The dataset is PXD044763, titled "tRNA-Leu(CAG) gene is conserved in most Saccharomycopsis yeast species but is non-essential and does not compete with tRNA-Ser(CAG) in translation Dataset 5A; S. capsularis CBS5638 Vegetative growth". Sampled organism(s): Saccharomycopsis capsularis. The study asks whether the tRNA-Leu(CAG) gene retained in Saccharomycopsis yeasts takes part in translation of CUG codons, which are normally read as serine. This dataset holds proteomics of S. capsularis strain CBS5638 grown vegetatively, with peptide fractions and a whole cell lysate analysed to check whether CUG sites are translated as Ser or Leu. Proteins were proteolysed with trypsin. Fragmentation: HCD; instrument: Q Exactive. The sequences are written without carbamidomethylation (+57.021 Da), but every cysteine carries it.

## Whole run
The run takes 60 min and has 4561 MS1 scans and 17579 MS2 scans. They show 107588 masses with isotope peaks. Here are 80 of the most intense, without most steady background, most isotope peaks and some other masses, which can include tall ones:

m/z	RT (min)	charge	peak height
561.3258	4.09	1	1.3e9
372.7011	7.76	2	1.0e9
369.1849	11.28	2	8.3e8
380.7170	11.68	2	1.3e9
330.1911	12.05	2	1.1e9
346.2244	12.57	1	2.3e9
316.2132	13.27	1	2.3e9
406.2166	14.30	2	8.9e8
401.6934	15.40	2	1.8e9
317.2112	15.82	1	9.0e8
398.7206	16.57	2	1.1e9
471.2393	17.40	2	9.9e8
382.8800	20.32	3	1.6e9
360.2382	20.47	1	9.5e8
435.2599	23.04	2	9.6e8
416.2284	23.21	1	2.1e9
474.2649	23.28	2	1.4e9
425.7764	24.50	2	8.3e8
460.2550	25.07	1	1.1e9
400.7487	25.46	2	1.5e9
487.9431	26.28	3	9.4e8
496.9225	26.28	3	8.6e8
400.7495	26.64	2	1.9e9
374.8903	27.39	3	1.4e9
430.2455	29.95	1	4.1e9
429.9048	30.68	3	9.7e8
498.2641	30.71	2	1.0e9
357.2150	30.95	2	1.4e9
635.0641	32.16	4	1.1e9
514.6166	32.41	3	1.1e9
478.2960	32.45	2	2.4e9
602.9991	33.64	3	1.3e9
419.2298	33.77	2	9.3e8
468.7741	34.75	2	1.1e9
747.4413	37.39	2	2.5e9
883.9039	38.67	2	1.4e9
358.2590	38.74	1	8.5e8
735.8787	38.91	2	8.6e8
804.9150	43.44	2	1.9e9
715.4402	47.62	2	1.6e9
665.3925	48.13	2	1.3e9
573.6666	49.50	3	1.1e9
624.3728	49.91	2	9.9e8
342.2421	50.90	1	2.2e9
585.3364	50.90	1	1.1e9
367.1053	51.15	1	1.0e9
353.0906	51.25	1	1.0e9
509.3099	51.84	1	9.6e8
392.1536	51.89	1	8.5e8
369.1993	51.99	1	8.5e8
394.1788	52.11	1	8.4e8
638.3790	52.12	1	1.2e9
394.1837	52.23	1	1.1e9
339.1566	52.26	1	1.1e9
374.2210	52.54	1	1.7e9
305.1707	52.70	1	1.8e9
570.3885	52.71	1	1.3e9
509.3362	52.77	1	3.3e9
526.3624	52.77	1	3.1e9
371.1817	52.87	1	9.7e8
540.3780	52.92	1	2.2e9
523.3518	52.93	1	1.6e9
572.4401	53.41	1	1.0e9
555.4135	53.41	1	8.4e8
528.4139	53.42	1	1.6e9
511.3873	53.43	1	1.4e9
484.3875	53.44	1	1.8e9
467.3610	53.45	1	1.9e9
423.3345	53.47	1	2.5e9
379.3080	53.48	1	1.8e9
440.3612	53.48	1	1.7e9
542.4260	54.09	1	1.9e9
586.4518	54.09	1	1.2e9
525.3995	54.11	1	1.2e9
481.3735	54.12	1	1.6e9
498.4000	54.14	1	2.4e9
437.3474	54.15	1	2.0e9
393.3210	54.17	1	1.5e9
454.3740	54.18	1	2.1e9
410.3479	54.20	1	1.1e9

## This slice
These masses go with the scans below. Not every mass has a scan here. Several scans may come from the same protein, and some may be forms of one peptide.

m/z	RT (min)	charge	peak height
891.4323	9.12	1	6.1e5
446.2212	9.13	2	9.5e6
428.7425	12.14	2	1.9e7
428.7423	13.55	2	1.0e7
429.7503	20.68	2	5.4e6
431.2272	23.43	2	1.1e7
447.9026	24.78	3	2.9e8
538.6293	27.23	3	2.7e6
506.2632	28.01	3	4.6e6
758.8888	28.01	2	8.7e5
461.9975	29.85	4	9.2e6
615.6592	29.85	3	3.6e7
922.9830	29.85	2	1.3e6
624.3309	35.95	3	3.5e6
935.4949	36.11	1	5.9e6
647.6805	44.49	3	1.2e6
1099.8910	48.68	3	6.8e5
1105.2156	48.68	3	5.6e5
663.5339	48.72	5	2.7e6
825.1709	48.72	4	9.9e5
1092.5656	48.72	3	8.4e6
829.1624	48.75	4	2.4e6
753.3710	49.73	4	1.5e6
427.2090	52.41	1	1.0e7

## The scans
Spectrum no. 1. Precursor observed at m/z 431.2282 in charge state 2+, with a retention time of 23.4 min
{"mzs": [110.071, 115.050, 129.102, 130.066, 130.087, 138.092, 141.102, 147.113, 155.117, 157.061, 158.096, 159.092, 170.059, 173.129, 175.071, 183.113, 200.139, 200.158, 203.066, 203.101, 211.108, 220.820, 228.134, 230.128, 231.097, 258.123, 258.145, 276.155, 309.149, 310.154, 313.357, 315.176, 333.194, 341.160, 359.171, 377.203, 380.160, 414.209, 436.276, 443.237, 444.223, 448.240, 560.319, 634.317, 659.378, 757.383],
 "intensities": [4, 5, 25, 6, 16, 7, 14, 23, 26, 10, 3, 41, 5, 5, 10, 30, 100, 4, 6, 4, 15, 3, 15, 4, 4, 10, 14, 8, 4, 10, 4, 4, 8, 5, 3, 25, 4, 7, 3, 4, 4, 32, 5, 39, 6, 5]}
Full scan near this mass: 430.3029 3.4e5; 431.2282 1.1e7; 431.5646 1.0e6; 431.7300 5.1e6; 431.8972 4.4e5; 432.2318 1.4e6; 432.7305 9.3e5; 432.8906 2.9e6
Fragment annotation:
y1-H2O: 129.102
y1-NH3: 130.087
y1: 147.113
imm. W: 159.092
a2: 200.139
internal TE-CO: 203.101
b2-NH3: 211.108
b2: 228.134
internal WA-CO: 230.128
internal TE: 231.097
internal WA: 258.123
y2-H2O: 258.145
y2: 276.155
y5-NH3++: 309.149
internal WAT-H2O: 341.160
internal WAT: 359.171
y3: 377.203
b3: 414.209
y4: 448.240
y5: 634.317
First choice: NLWATEK
Assignment confidence: very strong
From: Valine--tRNA ligase, mitochondrial (DASC09_010410, A0AAV5QGC9, Saccharomycopsis crataegensis)

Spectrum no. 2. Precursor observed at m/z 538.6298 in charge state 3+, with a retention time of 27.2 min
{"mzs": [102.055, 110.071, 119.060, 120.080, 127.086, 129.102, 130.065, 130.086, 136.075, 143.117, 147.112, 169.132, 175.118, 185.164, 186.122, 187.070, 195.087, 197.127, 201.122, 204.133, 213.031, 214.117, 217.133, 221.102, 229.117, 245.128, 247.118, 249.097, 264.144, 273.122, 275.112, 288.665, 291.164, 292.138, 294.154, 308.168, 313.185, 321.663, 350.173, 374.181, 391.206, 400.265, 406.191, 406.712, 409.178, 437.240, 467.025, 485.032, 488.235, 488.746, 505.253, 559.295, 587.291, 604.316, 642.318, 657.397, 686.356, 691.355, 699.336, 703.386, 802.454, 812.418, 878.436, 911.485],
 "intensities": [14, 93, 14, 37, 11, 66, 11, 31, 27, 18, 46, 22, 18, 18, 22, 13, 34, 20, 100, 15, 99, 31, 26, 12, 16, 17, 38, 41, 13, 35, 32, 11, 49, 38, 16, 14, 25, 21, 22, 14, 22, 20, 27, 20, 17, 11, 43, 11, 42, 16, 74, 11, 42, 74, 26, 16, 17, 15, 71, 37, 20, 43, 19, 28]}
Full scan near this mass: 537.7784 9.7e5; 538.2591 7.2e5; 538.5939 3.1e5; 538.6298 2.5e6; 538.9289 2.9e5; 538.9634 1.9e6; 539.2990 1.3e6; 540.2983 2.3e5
Fragment annotation:
imm. H: 110.071
a1: 127.086
y1-H2O: 129.102
y1-NH3: 130.086
y1: 147.112
y2-H2O: 186.122
y4-NH3++: 195.087
y2: 204.133
internal VN: 214.117
a2: 264.144
b2-NH3: 275.112
y3: 291.164
b2: 292.138
internal GHV: 294.154
internal IGH: 308.168
internal VNV: 313.185
y6++: 321.663
y7++: 350.173
b3-NH3: 374.181
b3: 391.206
y4: 406.191
y8++: 406.712
internal GHVD: 409.178
y5-NH3: 488.235
b4: 505.253
b5-NH3: 587.291
b5: 604.316
y6: 642.318
b6-NH3: 686.356
y7: 699.336
b6: 703.386
b7: 802.454
y8: 812.418
y9: 911.485
First choice: (+26)-QHVNVVVIGHVDSGK
Assignment confidence: moderate
From: Elongation factor 1-alpha (DASC09_009800, A0AAV5QFD5, Saccharomycopsis crataegensis), if the peptide is right

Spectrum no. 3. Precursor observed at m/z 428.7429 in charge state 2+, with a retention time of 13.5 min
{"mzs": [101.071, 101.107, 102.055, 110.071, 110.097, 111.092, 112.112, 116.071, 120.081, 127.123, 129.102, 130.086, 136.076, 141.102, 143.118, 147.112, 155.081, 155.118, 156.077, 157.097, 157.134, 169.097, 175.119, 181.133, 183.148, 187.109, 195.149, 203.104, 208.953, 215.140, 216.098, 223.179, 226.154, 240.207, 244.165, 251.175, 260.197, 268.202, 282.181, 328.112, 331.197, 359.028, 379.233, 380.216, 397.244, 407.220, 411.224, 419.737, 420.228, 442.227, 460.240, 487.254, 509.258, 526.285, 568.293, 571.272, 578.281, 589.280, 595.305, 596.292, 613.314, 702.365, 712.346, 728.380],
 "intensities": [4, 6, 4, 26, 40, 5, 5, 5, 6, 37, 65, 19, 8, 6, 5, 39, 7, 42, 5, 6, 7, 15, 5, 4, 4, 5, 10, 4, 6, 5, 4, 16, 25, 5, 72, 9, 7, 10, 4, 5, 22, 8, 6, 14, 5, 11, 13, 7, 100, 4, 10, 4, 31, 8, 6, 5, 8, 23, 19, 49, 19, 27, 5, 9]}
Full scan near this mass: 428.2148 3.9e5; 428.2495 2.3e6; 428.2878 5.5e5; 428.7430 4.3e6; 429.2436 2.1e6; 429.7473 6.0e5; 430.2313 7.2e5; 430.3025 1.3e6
Fragment annotation:
imm. K: 101.107
imm. E: 102.055
a1: 127.123
y1-H2O: 129.102
y1-NH3: 130.086
y1: 147.112
b1: 155.118
y2-H2O: 226.154
a2: 240.207
y2: 244.165
b2-NH3: 251.175
b2: 268.202
y3: 331.197
b3-H2O: 379.233
b3-NH3: 380.216
b3: 397.244
precursor-H2O++: 419.737
precursor-NH3++: 420.228
y4-H2O: 442.227
y4: 460.240
b4-NH3: 509.258
b4: 526.285
y5-H2O: 571.272
y5: 589.280
b5-H2O: 595.305
b5-NH3: 596.292
b5: 613.314
y6: 702.365
First choice: (+26)-KLEESPK
Assignment confidence: strong
From: Elongation factor 1-alpha (DASC09_009800, A0AAV5QFD5, Saccharomycopsis crataegensis)

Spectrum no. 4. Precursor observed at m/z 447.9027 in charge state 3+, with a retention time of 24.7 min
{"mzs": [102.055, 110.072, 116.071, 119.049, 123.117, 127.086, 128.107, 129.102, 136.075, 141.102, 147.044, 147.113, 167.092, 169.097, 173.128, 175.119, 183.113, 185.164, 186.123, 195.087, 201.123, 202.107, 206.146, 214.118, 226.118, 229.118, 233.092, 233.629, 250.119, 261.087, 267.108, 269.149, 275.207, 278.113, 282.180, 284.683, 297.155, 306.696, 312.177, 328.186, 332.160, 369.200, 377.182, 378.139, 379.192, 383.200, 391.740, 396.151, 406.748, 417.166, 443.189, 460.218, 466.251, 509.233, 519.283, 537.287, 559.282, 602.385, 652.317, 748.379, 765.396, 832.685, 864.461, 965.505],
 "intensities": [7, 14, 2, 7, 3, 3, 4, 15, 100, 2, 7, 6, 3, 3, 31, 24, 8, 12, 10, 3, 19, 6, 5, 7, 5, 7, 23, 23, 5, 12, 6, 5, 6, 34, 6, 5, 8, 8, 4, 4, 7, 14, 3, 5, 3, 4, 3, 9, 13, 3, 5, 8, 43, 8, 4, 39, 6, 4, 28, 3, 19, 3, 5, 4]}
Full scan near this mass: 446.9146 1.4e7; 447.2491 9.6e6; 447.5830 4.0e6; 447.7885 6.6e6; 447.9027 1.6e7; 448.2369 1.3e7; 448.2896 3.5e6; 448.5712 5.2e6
Fragment annotation:
imm. H: 110.072
imm. Y: 136.075
internal AP-CO: 141.102
internal GH-CO: 167.092
internal AP: 169.097
internal VT-CO: 173.128
y1: 175.119
internal VT-H2O: 183.113
internal NV-CO: 186.123
internal GH: 195.087
internal VT: 201.123
internal NV: 214.118
internal APG: 226.118
internal ID: 229.118
y4++: 233.629
a2: 250.119
b2-NH3: 261.087
y5++: 269.149
b2: 278.113
y2: 312.177
internal VID: 328.186
y3: 369.200
b3: 377.182
y7++: 383.200
b4-H2O: 460.218
y4: 466.251
y5: 537.287
b5-H2O: 559.282
y6: 652.317
y7-NH3: 748.379
y7: 765.396
y8: 864.461
y9: 965.505
First choice: YNVTVIDAPGHR
Assignment confidence: very strong
From: Elongation factor 1-alpha (DASC09_009800, A0AAV5QFD5, Saccharomycopsis crataegensis)

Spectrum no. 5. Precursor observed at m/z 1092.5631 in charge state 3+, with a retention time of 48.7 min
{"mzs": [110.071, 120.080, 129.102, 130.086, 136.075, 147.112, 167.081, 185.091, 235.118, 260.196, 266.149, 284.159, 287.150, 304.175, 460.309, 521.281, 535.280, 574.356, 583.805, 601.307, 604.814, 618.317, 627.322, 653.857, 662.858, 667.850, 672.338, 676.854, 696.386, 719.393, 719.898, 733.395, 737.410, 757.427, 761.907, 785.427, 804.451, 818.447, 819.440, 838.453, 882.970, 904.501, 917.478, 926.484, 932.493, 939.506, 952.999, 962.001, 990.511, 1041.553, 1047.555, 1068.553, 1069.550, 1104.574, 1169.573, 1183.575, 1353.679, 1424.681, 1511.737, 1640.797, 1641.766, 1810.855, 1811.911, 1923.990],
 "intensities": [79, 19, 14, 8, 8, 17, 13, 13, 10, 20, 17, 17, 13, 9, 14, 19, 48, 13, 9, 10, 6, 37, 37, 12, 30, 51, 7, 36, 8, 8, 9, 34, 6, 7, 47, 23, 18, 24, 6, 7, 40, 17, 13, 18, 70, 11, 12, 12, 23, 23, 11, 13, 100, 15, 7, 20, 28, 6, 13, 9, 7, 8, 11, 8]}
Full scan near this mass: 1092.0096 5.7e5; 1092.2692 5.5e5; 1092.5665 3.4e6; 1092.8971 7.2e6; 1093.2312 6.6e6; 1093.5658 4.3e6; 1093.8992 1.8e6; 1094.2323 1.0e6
Fragment annotation:
imm. H: 110.071
imm. F: 120.080
y1-H2O: 129.102
y1-NH3: 130.086
imm. Y: 136.075
y1: 147.112
internal PS-H2O: 167.081
internal PS: 185.091
internal HP: 235.118
y2: 260.196
internal PSV-H2O: 266.149
internal PSV: 284.159
b2-NH3: 287.150
b2: 304.175
y4: 460.309
b9++: 535.280
y5: 574.356
b10++: 583.805
b5: 601.307
b11-H2O++: 618.317
b11++: 627.322
b12-H2O++: 667.850
b6: 672.338
b12++: 676.854
b13++: 733.395
y6: 737.410
a7: 757.427
b14++: 761.907
b7: 785.427
b15++: 818.447
y7: 838.453
b16++: 882.970
a8: 904.501
b17-H2O++: 917.478
b17++: 926.484
b8: 932.493
y8: 939.506
b18-H2O++: 952.999
b18++: 962.001
b19++: 990.511
a9: 1041.553
y9: 1068.553
b9: 1069.550
b21++: 1104.574
y10: 1183.575
y12: 1353.679
y14: 1511.737
y15: 1640.797
y18: 1923.990
First choice: FRAPEALFHPSVLGLESAGIDETTYNSILK
Assignment confidence: very strong
From: Actin (act1, Q9P3W8, Saccharomycopsis capsularis)

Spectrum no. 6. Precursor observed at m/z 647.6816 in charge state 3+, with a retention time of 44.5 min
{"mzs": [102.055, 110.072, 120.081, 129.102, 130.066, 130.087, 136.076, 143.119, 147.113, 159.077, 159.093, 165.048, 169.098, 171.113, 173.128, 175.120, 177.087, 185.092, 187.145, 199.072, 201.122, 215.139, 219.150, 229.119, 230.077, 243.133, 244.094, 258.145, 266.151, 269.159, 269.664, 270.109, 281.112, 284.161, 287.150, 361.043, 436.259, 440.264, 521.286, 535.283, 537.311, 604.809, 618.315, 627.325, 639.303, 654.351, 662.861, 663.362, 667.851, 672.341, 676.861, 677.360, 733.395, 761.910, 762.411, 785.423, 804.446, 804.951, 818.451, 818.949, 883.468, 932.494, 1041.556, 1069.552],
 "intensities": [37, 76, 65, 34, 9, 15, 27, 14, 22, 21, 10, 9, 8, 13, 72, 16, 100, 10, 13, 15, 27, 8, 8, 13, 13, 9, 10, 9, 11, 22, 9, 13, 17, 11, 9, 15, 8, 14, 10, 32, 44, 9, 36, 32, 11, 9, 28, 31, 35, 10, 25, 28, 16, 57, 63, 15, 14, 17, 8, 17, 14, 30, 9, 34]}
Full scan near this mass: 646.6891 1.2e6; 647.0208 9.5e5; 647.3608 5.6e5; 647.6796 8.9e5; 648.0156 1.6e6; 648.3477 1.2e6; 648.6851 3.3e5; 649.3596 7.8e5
Relative to scan 5, this peptide measures about 1334.64 Da lighter. Shared peaks include that scan's b8, b9, b9++, b11++, b12++, b13++, b14++ and b15++. Moved by the same mass: scan 5's y14 to 177.087 (y2 here).
Fragment annotation:
imm. E: 102.055
imm. H: 110.072
imm. F: 120.081
internal LG-CO: 143.119
y2-H2O: 159.077
internal AP: 169.098
internal LG: 171.113
y2: 177.087
internal PS: 185.092
internal LE-CO: 215.139
internal LE: 243.133
internal PSV-H2O: 266.151
internal PSV: 284.161
b2-NH3: 287.150
b9++: 535.283
b11-H2O++: 618.315
b11++: 627.325
b12-H2O++: 667.851
b6: 672.341
b12++: 676.861
b12++ isotope: 677.360
b13++: 733.395
b14++: 761.910
b14++ isotope: 762.411
b7: 785.423
b15++: 818.451
b8: 932.494
a9: 1041.556
b9: 1069.552
First choice: FRAPEALFHPSVLGLESA
Assignment confidence: weak
Other candidates: FRAPEALFHPSVIGLESA [very weak]
From: Actin (act1, Q9P3W8, Saccharomycopsis capsularis)

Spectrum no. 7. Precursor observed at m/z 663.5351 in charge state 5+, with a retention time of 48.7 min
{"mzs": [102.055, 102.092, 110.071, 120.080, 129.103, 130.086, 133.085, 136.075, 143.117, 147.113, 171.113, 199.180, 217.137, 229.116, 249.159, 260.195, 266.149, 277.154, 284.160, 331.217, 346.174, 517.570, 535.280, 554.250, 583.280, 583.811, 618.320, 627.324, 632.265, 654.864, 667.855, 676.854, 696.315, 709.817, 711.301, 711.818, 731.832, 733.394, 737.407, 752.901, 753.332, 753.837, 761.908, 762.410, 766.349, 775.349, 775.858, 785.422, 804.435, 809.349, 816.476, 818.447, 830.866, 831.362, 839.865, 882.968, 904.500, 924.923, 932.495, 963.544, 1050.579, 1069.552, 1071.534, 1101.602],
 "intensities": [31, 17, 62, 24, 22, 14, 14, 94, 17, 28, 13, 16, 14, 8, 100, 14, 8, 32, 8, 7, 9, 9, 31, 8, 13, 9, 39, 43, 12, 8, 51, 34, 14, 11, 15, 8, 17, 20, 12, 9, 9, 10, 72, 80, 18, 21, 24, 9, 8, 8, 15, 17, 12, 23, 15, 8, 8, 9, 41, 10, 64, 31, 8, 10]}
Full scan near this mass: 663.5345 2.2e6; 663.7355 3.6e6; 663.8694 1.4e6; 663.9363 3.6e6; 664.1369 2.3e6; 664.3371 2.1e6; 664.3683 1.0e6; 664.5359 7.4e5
Compared with scan 5, the neutral mass is about 37.97 Da heavier. Shared peaks include that scan's b12++, b13++, b14++, b15++, b16++, y1, y2 and y6.
Fragment annotation:
imm. E: 102.055
imm. H: 110.071
imm. F: 120.080
y1-H2O: 129.103
y1-NH3: 130.086
imm. Y: 136.075
internal LG-CO: 143.117
y1: 147.113
internal LG: 171.113
y2: 260.195
internal PSV-H2O: 266.149
internal PSV: 284.160
b9++: 535.280
b10++: 583.811
b11-H2O++: 618.320
b11++: 627.324
b12-H2O++: 667.855
b12++: 676.854
y12++: 696.315
y13++: 731.832
b13++: 733.394
y6: 737.407
b14-H2O++: 752.901
b14++: 761.908
b14++ isotope: 762.410
y14-H2O++: 766.349
y14++: 775.349
y14++ isotope: 775.858
b7: 785.422
b15++: 818.447
y15-H2O++: 830.866
y15-NH3++: 831.362
y15++: 839.865
b16++: 882.968
a8: 904.500
y17++: 924.923
b8: 932.495
b9: 1069.552
First choice: FRAPEALFHPSVLGLESAGIDETTYNSILK and a calcium ion in place of two protons (+37.947 Da), position not fixed by the fragments
Assignment confidence: strong
From: Actin (act1, Q9P3W8, Saccharomycopsis capsularis)

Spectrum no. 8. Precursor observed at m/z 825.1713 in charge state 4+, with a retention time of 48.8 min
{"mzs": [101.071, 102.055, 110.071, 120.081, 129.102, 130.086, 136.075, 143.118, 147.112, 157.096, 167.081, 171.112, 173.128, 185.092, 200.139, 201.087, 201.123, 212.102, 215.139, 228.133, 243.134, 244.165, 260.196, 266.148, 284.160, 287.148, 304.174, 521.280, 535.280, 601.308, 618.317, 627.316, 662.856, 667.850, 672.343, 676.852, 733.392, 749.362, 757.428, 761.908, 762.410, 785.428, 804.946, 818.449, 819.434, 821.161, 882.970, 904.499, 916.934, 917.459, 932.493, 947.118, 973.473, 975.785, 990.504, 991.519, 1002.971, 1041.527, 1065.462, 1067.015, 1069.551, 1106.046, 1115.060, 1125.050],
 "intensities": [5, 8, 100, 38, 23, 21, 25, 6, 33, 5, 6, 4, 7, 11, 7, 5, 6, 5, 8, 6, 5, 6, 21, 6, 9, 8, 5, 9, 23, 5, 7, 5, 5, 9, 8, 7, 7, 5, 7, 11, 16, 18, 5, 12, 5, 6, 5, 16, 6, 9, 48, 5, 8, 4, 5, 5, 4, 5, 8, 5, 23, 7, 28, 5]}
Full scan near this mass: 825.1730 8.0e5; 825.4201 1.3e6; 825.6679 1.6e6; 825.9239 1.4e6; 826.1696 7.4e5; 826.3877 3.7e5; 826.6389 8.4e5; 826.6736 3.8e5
Against scan 5, this peptide measures about 21.99 Da heavier. Recurring here: that scan's b12++, b13++, b14++, b15++, b16++, b19++, y1 and y2.
Fragment annotation:
imm. E: 102.055
imm. H: 110.071
imm. F: 120.081
y1-H2O: 129.102
y1-NH3: 130.086
imm. Y: 136.075
internal LG-CO: 143.118
y1: 147.112
internal PS-CO: 157.096
internal PS-H2O: 167.081
internal LG: 171.112
internal SI-CO: 173.128
internal PS: 185.092
internal EA: 201.087
internal SI: 201.123
internal LE-CO: 215.139
internal LE: 243.134
y2: 260.196
internal PSV-H2O: 266.148
internal PSV: 284.160
b2-NH3: 287.148
b2: 304.174
b9++: 535.280
b5: 601.308
b11-H2O++: 618.317
b11++: 627.316
b12-H2O++: 667.850
b6: 672.343
b12++: 676.852
b13++: 733.392
a7: 757.428
b14++: 761.908
b14++ isotope: 762.410
b7: 785.428
b15++: 818.449
b16++: 882.970
a8: 904.499
y17++: 916.934
b8: 932.493
y18++: 973.473
b27+++: 975.785
b19++: 990.504
b9: 1069.551
y21-H2O++: 1106.046
y21++: 1115.060
First choice: FRAPEALFHPSVLGLESAGIDETTYNSILK and a sodium ion in place of a proton (+21.982 Da), position not fixed by the fragments
Assignment confidence: strong
From: Actin (act1, Q9P3W8, Saccharomycopsis capsularis)

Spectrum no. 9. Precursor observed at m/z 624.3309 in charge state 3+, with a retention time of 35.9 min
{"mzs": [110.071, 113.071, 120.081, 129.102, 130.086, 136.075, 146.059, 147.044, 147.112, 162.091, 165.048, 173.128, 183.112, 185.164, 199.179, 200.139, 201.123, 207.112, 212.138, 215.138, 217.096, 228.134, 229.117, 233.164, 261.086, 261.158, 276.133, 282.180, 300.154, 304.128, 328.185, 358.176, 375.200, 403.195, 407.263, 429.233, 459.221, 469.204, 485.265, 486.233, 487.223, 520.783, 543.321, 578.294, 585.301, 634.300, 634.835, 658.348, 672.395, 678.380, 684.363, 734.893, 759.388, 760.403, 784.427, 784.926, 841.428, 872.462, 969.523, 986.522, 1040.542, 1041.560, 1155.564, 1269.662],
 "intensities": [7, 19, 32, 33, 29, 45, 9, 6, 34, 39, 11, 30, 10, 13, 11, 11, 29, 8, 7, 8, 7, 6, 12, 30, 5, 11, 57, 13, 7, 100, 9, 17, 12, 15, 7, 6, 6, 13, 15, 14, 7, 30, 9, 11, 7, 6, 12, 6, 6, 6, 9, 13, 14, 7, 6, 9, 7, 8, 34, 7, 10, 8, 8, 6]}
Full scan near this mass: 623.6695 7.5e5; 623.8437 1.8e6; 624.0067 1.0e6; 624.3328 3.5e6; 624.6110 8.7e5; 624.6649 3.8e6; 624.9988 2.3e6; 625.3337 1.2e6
Fragment annotation:
imm. H: 110.071
imm. F: 120.081
y1-H2O: 129.102
y1-NH3: 130.086
imm. Y: 136.075
y1: 147.112
a1: 162.091
internal VT-CO: 173.128
internal VT-H2O: 183.112
internal VT: 201.123
internal ID: 229.117
internal FI-CO: 233.164
internal FI: 261.158
a2: 276.133
internal IDA: 300.154
b2: 304.128
internal VID: 328.185
a3: 375.200
b3: 403.195
y3: 407.263
internal TVID: 429.233
y8++: 485.265
b4-H2O: 486.233
b4-NH3: 487.223
y9++: 520.783
y10++: 578.294
b5-H2O: 585.301
y11++: 634.835
y5: 678.380
y12++: 684.363
y13++: 734.893
y14++: 784.427
y14++ isotope: 784.926
y7: 872.462
y8: 969.523
First choice: (+26)-YNVTVIDAPGHRDFIK
Assignment confidence: strong
From: Elongation factor 1-alpha (DASC09_009800, A0AAV5QFD5, Saccharomycopsis crataegensis)

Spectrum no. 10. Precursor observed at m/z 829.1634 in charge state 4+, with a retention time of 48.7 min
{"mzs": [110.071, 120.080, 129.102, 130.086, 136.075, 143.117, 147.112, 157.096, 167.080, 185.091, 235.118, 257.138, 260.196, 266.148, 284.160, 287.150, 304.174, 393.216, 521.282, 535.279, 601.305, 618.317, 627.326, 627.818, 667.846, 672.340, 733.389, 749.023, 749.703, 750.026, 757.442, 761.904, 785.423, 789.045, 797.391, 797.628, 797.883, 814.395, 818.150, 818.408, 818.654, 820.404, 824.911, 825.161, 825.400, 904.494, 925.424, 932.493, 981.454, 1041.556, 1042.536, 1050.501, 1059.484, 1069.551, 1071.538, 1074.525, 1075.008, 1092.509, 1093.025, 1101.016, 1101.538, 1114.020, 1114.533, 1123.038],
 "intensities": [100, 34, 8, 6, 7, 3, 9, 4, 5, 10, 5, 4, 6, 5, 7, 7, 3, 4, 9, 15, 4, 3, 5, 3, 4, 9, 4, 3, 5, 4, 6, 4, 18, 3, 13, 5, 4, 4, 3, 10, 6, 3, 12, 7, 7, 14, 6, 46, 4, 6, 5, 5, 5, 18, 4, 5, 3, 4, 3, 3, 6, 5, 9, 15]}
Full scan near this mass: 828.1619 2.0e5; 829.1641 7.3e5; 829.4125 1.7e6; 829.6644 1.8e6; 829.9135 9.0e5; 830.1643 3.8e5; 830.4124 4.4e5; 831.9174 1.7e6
Fragment annotation:
imm. H: 110.071
imm. F: 120.080
y1-H2O: 129.102
y1-NH3: 130.086
imm. Y: 136.075
y1: 147.112
internal PS-CO: 157.096
internal PS-H2O: 167.080
internal PS: 185.091
internal HP: 235.118
y2: 260.196
internal PSV-H2O: 266.148
internal PSV: 284.160
b2-NH3: 287.150
b2: 304.174
b7++: 393.216
b9++: 535.279
b5: 601.305
b11-H2O++: 618.317
b11++: 627.326
b12-H2O++: 667.846
b6: 672.340
b13++: 733.389
b14++: 761.904
b7: 785.423
precursor-NH3++++: 824.911
precursor-NH3++++ isotope: 825.161
a8: 904.494
b8: 932.493
y18++: 981.454
a9: 1041.556
b9: 1069.551
y20++: 1074.525
b21-H2O++: 1114.533
y21++: 1123.038
First choice: FRAPEALFHPSVLGLESAGIDETTYNSILK, carrying a calcium ion in place of two protons (+37.947 Da) at an undetermined site
Assignment confidence: weak
From: Actin (act1, Q9P3W8, Saccharomycopsis capsularis), if the peptide is right

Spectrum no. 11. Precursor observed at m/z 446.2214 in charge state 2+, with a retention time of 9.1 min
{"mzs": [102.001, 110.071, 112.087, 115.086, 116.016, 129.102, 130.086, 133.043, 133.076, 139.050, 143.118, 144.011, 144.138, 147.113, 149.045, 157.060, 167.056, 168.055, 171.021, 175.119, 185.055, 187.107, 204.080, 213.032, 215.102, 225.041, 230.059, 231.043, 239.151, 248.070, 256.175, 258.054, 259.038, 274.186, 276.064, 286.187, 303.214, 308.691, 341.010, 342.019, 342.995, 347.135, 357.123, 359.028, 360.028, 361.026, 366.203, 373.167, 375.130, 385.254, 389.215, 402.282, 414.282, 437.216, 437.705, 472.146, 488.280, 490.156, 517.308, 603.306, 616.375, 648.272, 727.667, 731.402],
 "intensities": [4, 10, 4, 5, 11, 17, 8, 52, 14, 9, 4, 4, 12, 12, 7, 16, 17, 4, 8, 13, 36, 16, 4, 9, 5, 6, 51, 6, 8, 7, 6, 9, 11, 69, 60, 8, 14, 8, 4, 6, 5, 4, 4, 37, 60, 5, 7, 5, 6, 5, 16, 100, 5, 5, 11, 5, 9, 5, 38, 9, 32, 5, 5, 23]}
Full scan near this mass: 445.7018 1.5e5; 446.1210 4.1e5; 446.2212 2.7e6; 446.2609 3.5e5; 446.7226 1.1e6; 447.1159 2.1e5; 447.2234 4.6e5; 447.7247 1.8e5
Fragment annotation:
imm. R-NH3: 112.087
y1-H2O: 129.102
y1-NH3: 130.086
a1: 133.043
y1: 147.113
internal DV-CO: 187.107
internal DV: 215.102
a2: 248.070
internal VR: 256.175
b2-H2O: 258.054
b2: 276.064
y2-NH3: 286.187
y2: 303.214
y5++: 308.691
a3: 347.135
b3-H2O: 357.123
y6++: 366.203
b6++: 373.167
b3: 375.130
y3-NH3: 385.254
y3: 402.282
precursor-H2O++: 437.216
precursor-NH3++: 437.705
b4-H2O: 472.146
b4: 490.156
y4: 517.308
y5: 616.375
y6: 731.402
First choice: CDVDVRK
Assignment confidence: very strong
From: Actin (act1, Q9P3W8, Saccharomycopsis capsularis)

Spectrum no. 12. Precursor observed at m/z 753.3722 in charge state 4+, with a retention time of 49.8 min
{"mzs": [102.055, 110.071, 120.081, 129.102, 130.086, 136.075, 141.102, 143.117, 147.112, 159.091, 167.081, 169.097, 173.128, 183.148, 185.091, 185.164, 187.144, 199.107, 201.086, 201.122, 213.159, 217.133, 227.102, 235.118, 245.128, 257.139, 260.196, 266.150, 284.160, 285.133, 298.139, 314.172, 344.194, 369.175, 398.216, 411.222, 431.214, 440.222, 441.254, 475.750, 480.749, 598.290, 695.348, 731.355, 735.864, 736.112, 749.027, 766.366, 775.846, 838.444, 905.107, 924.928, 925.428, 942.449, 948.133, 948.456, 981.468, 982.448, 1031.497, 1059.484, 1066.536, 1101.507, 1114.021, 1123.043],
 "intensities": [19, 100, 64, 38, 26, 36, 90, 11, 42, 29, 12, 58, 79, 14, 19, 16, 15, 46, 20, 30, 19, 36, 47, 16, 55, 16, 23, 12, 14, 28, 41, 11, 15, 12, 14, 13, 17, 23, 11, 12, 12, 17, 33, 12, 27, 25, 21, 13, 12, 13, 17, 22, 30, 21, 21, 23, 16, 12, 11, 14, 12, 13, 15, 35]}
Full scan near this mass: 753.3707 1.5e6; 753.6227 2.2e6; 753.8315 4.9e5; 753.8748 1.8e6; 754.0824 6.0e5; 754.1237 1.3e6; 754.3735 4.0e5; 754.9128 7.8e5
Fragment annotation:
imm. E: 102.055
imm. H: 110.071
imm. F: 120.081
y1-H2O: 129.102
y1-NH3: 130.086
imm. Y: 136.075
a2: 141.102
y1: 147.112
b2: 169.097
y3++: 187.144
y2: 260.196
internal PSV-H2O: 266.150
internal PSV: 284.160
b3: 298.139
internal EAL: 314.172
b4: 369.175
internal LFH: 398.216
y7-NH3++: 411.222
internal PEALFH: 695.348
y25+++: 905.107
y17++: 924.928
y17++ isotope: 925.428
y26+++: 948.133
y18++: 981.468
y21++: 1123.043
First choice: APEALFHPSVLGLESAGIDETTYNSILK with a calcium ion in place of two protons (+37.947 Da); the site is not settled
Assignment confidence: weak
From: Actin (act1, Q9P3W8, Saccharomycopsis capsularis), if the peptide is right

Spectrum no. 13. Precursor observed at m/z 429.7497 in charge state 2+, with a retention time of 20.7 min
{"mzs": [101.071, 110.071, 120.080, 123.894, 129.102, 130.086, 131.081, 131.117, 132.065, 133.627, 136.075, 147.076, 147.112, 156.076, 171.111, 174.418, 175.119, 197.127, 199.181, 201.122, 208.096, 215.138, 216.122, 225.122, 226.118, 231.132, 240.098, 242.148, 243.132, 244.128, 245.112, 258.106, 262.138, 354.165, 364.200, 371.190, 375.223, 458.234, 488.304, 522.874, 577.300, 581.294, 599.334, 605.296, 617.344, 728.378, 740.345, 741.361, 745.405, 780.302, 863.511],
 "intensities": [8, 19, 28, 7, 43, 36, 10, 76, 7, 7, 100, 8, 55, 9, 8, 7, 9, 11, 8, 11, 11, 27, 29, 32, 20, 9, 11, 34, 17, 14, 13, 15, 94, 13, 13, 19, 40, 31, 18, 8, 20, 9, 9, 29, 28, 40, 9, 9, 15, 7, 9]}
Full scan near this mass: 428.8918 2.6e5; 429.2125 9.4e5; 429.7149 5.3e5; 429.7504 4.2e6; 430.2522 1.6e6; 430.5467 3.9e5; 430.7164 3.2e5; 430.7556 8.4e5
Fragment annotation:
imm. Q: 101.071
y1-H2O: 129.102
y1-NH3: 130.086
y1: 147.112
internal EI-CO: 215.138
b2-NH3: 225.122
internal QE-H2O: 240.098
b2: 242.148
internal EI: 243.132
y2-H2O: 244.128
y2-NH3: 245.112
internal QE: 258.106
y2: 262.138
b3-NH3: 354.165
y6-H2O++: 364.200
b3: 371.190
y3: 375.223
y4: 488.304
y5-H2O: 599.334
y5: 617.344
y6-NH3: 728.378
y6: 745.405
First choice: LQEIIDK
Assignment confidence: strong
Other candidates: LQEILDK [very weak]
From: Coatomer subunit delta (DASC09_057680, A0AAV5QV87, Saccharomycopsis crataegensis)

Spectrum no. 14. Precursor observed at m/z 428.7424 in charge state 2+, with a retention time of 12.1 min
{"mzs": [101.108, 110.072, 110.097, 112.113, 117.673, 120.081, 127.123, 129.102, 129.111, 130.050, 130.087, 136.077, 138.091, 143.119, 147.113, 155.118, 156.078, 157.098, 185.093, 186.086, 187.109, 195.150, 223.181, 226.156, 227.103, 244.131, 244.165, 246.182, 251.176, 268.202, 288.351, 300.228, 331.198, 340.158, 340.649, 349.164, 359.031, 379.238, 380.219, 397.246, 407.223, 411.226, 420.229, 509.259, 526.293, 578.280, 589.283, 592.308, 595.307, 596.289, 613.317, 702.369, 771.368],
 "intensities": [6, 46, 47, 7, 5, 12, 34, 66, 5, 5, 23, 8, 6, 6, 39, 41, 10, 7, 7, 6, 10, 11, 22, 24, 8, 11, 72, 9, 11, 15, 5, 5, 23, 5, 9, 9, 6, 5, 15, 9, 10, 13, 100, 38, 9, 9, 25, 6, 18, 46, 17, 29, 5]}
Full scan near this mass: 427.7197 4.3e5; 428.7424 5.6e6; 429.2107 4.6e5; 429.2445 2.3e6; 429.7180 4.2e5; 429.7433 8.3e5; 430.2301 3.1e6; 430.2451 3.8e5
The same precursor as scan 3. Recurring here: scan 3's b2, b3, b5, y1, y2, y3, y5 and y6.
Fragment annotation:
imm. K: 101.108
a1: 127.123
y1-H2O: 129.102
y1-NH3: 130.087
y1: 147.113
b1: 155.118
internal SP-CO: 157.098
internal SP: 185.093
y2-H2O: 226.156
y2: 244.165
b2-NH3: 251.176
b2: 268.202
y3: 331.198
b3-NH3: 380.219
b3: 397.246
precursor-NH3++: 420.229
b4-NH3: 509.259
y5: 589.283
b5-H2O: 595.307
b5-NH3: 596.289
b5: 613.317
y6: 702.369
First choice: (+26)-KLEESPK
Assignment confidence: strong
From: Elongation factor 1-alpha (DASC09_009800, A0AAV5QFD5, Saccharomycopsis crataegensis)

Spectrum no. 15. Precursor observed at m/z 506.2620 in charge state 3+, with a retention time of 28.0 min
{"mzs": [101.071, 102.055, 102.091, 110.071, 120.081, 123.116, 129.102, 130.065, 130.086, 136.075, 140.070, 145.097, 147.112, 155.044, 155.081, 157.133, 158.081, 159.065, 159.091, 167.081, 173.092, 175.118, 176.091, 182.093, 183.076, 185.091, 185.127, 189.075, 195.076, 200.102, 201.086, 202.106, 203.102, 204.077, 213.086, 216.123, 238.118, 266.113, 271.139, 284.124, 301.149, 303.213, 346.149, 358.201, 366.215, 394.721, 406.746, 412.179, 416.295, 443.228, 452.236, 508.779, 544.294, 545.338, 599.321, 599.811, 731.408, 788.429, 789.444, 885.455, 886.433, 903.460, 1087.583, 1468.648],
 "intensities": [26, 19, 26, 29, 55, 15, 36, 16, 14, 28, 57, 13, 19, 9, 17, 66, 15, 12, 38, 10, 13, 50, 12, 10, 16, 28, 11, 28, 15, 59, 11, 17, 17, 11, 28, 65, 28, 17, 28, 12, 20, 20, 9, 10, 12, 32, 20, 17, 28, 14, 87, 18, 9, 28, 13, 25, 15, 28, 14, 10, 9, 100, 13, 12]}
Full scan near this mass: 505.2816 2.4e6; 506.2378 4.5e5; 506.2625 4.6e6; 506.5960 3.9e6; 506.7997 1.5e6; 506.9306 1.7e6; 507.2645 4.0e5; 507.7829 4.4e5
Fragment annotation:
imm. Q: 101.071
a1: 102.055
internal TA-CO: 145.097
internal TA-H2O: 155.081
internal AI-CO: 157.133
imm. W: 159.091
internal TA: 173.092
y1: 175.118
internal AI: 185.127
internal AQ: 200.102
a2: 203.102
b2-H2O: 213.086
internal AQA: 271.139
b3-H2O: 284.124
internal TAQ: 301.149
y2: 303.213
y5++: 366.215
y6++: 394.721
b4-H2O: 412.179
y3: 416.295
y7-H2O++: 443.228
y7++: 452.236
y8++: 508.779
y9++: 544.294
y4: 545.338
y10-H2O++: 599.321
y10-NH3++: 599.811
y5: 731.408
y6: 788.429
y7-H2O: 885.455
y7-NH3: 886.433
y7: 903.460
y9: 1087.583
First choice: ETAQAIN(deam)GWELKR
Assignment confidence: very strong
From: YL17 (DASC09_023310, A0AAV5QJZ2, Saccharomycopsis crataegensis)

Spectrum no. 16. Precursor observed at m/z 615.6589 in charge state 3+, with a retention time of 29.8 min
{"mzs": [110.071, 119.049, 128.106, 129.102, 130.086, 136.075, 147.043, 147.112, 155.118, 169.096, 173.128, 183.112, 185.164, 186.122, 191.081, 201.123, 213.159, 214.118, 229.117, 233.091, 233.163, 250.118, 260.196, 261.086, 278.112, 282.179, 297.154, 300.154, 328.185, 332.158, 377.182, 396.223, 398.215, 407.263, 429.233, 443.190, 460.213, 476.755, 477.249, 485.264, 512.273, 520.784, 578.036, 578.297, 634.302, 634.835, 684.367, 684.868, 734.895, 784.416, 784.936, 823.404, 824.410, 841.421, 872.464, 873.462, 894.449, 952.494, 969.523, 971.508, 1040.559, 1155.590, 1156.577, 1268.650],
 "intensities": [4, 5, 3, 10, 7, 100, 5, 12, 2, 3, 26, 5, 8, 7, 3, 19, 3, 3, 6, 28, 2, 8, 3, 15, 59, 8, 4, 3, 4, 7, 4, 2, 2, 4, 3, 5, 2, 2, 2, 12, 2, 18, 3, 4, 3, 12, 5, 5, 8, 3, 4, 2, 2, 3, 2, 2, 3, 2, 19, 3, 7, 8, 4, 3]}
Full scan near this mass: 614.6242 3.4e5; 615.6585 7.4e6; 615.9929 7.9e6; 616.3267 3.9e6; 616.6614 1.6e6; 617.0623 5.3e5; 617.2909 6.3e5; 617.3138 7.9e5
Compared with scan 9, the neutral mass is about 26.02 Da lighter. The peaks in common include that scan's y7, y8, y8++, y9++, y10++, y11++, y12++ and y13++. Shifted by that mass: that scan's b2 to 278.112, b3 to 377.182.
Fragment annotation:
imm. H: 110.071
y1-H2O: 129.102
y1-NH3: 130.086
imm. Y: 136.075
y1: 147.112
internal AP: 169.096
internal VT-CO: 173.128
internal VT-H2O: 183.112
internal VI-CO: 185.164
internal NV-CO: 186.122
internal VT: 201.123
internal VI: 213.159
internal NV: 214.118
internal ID: 229.117
a2: 250.118
y2: 260.196
b2-NH3: 261.086
b2: 278.112
internal IDA: 300.154
internal VID: 328.185
b3: 377.182
y3: 407.263
internal TVID: 429.233
b4-H2O: 460.213
y8-NH3++: 476.755
y8++: 485.264
y9-NH3++: 512.273
y9++: 520.784
y10++: 578.297
y11++: 634.835
y12++: 684.367
y12++ isotope: 684.868
y13++: 734.895
b15-NH3++: 841.421
y7: 872.464
y8-NH3: 952.494
y8: 969.523
y9: 1040.559
y10: 1155.590
First choice: YNVTVIDAPGHRDFIK
Assignment confidence: very strong
From: Elongation factor 1-alpha (DASC09_009800, A0AAV5QFD5, Saccharomycopsis crataegensis)

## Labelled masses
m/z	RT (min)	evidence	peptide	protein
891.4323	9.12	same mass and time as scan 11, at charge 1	CDVDVRK	act1
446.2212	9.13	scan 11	CDVDVRK	act1
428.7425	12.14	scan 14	(+26)-KLEESPK	Elongation factor 1-alpha (A0AAV5QFD5)
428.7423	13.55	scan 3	(+26)-KLEESPK	Elongation factor 1-alpha (A0AAV5QFD5)
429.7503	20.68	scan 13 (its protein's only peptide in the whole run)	LQEIIDK	Coatomer subunit delta (A0AAV5QV87) (rests on one peptide)
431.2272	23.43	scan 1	NLWATEK	Valine--tRNA ligase, mitochondrial (A0AAV5QGC9)
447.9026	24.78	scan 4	YNVTVIDAPGHR	Elongation factor 1-alpha (A0AAV5QFD5)
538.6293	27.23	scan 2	(+26)-QHVNVVVIGHVDSGK (uncertain)	Elongation factor 1-alpha (A0AAV5QFD5), if the peptide is right
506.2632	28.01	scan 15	ETAQAIN(deam)GWELKR	YL17 (A0AAV5QJZ2)
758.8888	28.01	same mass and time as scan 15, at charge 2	ETAQAIN(deam)GWELKR	YL17 (A0AAV5QJZ2)
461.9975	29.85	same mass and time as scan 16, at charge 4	YNVTVIDAPGHRDFIK	Elongation factor 1-alpha (A0AAV5QFD5)
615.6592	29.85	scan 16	YNVTVIDAPGHRDFIK	Elongation factor 1-alpha (A0AAV5QFD5)
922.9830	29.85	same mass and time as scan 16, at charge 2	YNVTVIDAPGHRDFIK	Elongation factor 1-alpha (A0AAV5QFD5)
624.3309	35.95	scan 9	(+26)-YNVTVIDAPGHRDFIK	Elongation factor 1-alpha (A0AAV5QFD5)
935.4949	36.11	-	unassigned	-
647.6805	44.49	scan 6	FRAPEALFHPSVLGLESA (I or L uncertain)	act1
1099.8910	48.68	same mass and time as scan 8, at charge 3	FRAPEALFHPSVLGLESAGIDETTYNSILK and a sodium ion in place of a proton (+21.982 Da), position not fixed by the fragments	act1
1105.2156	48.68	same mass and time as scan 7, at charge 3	FRAPEALFHPSVLGLESAGIDETTYNSILK + a calcium ion in place of two protons (+37.947 Da) (site open)	act1
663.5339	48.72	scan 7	FRAPEALFHPSVLGLESAGIDETTYNSILK, carrying a calcium ion in place of two protons (+37.947 Da) at an undetermined site	act1
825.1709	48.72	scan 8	FRAPEALFHPSVLGLESAGIDETTYNSILK with a sodium ion in place of a proton (+21.982 Da); the site is not settled	act1
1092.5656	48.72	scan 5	FRAPEALFHPSVLGLESAGIDETTYNSILK	act1
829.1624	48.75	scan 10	FRAPEALFHPSVLGLESAGIDETTYNSILK with a calcium ion in place of two protons (+37.947 Da); the site is not settled (only a guess)	act1, if the peptide is right
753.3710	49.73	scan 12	APEALFHPSVLGLESAGIDETTYNSILK with a calcium ion in place of two protons (+37.947 Da) (unlocalised) (only a guess)	act1, if the peptide is right
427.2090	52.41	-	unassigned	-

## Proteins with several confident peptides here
- Scans 3, 4, 9, 14 and 16: 3 peptides of Elongation factor 1-alpha (DASC09_009800, A0AAV5QFD5, Saccharomycopsis crataegensis). These scans cover residues 85-100 and 384-390 of its 459 residues. Scan 2 may belong here too.
- Scans 5, 6, 7, 8 and 11: 3 peptides of Actin (act1, Q9P3W8, Saccharomycopsis capsularis). These scans cover residues 223-259 of its 326 residues. Scans 10 and 12 may belong here too.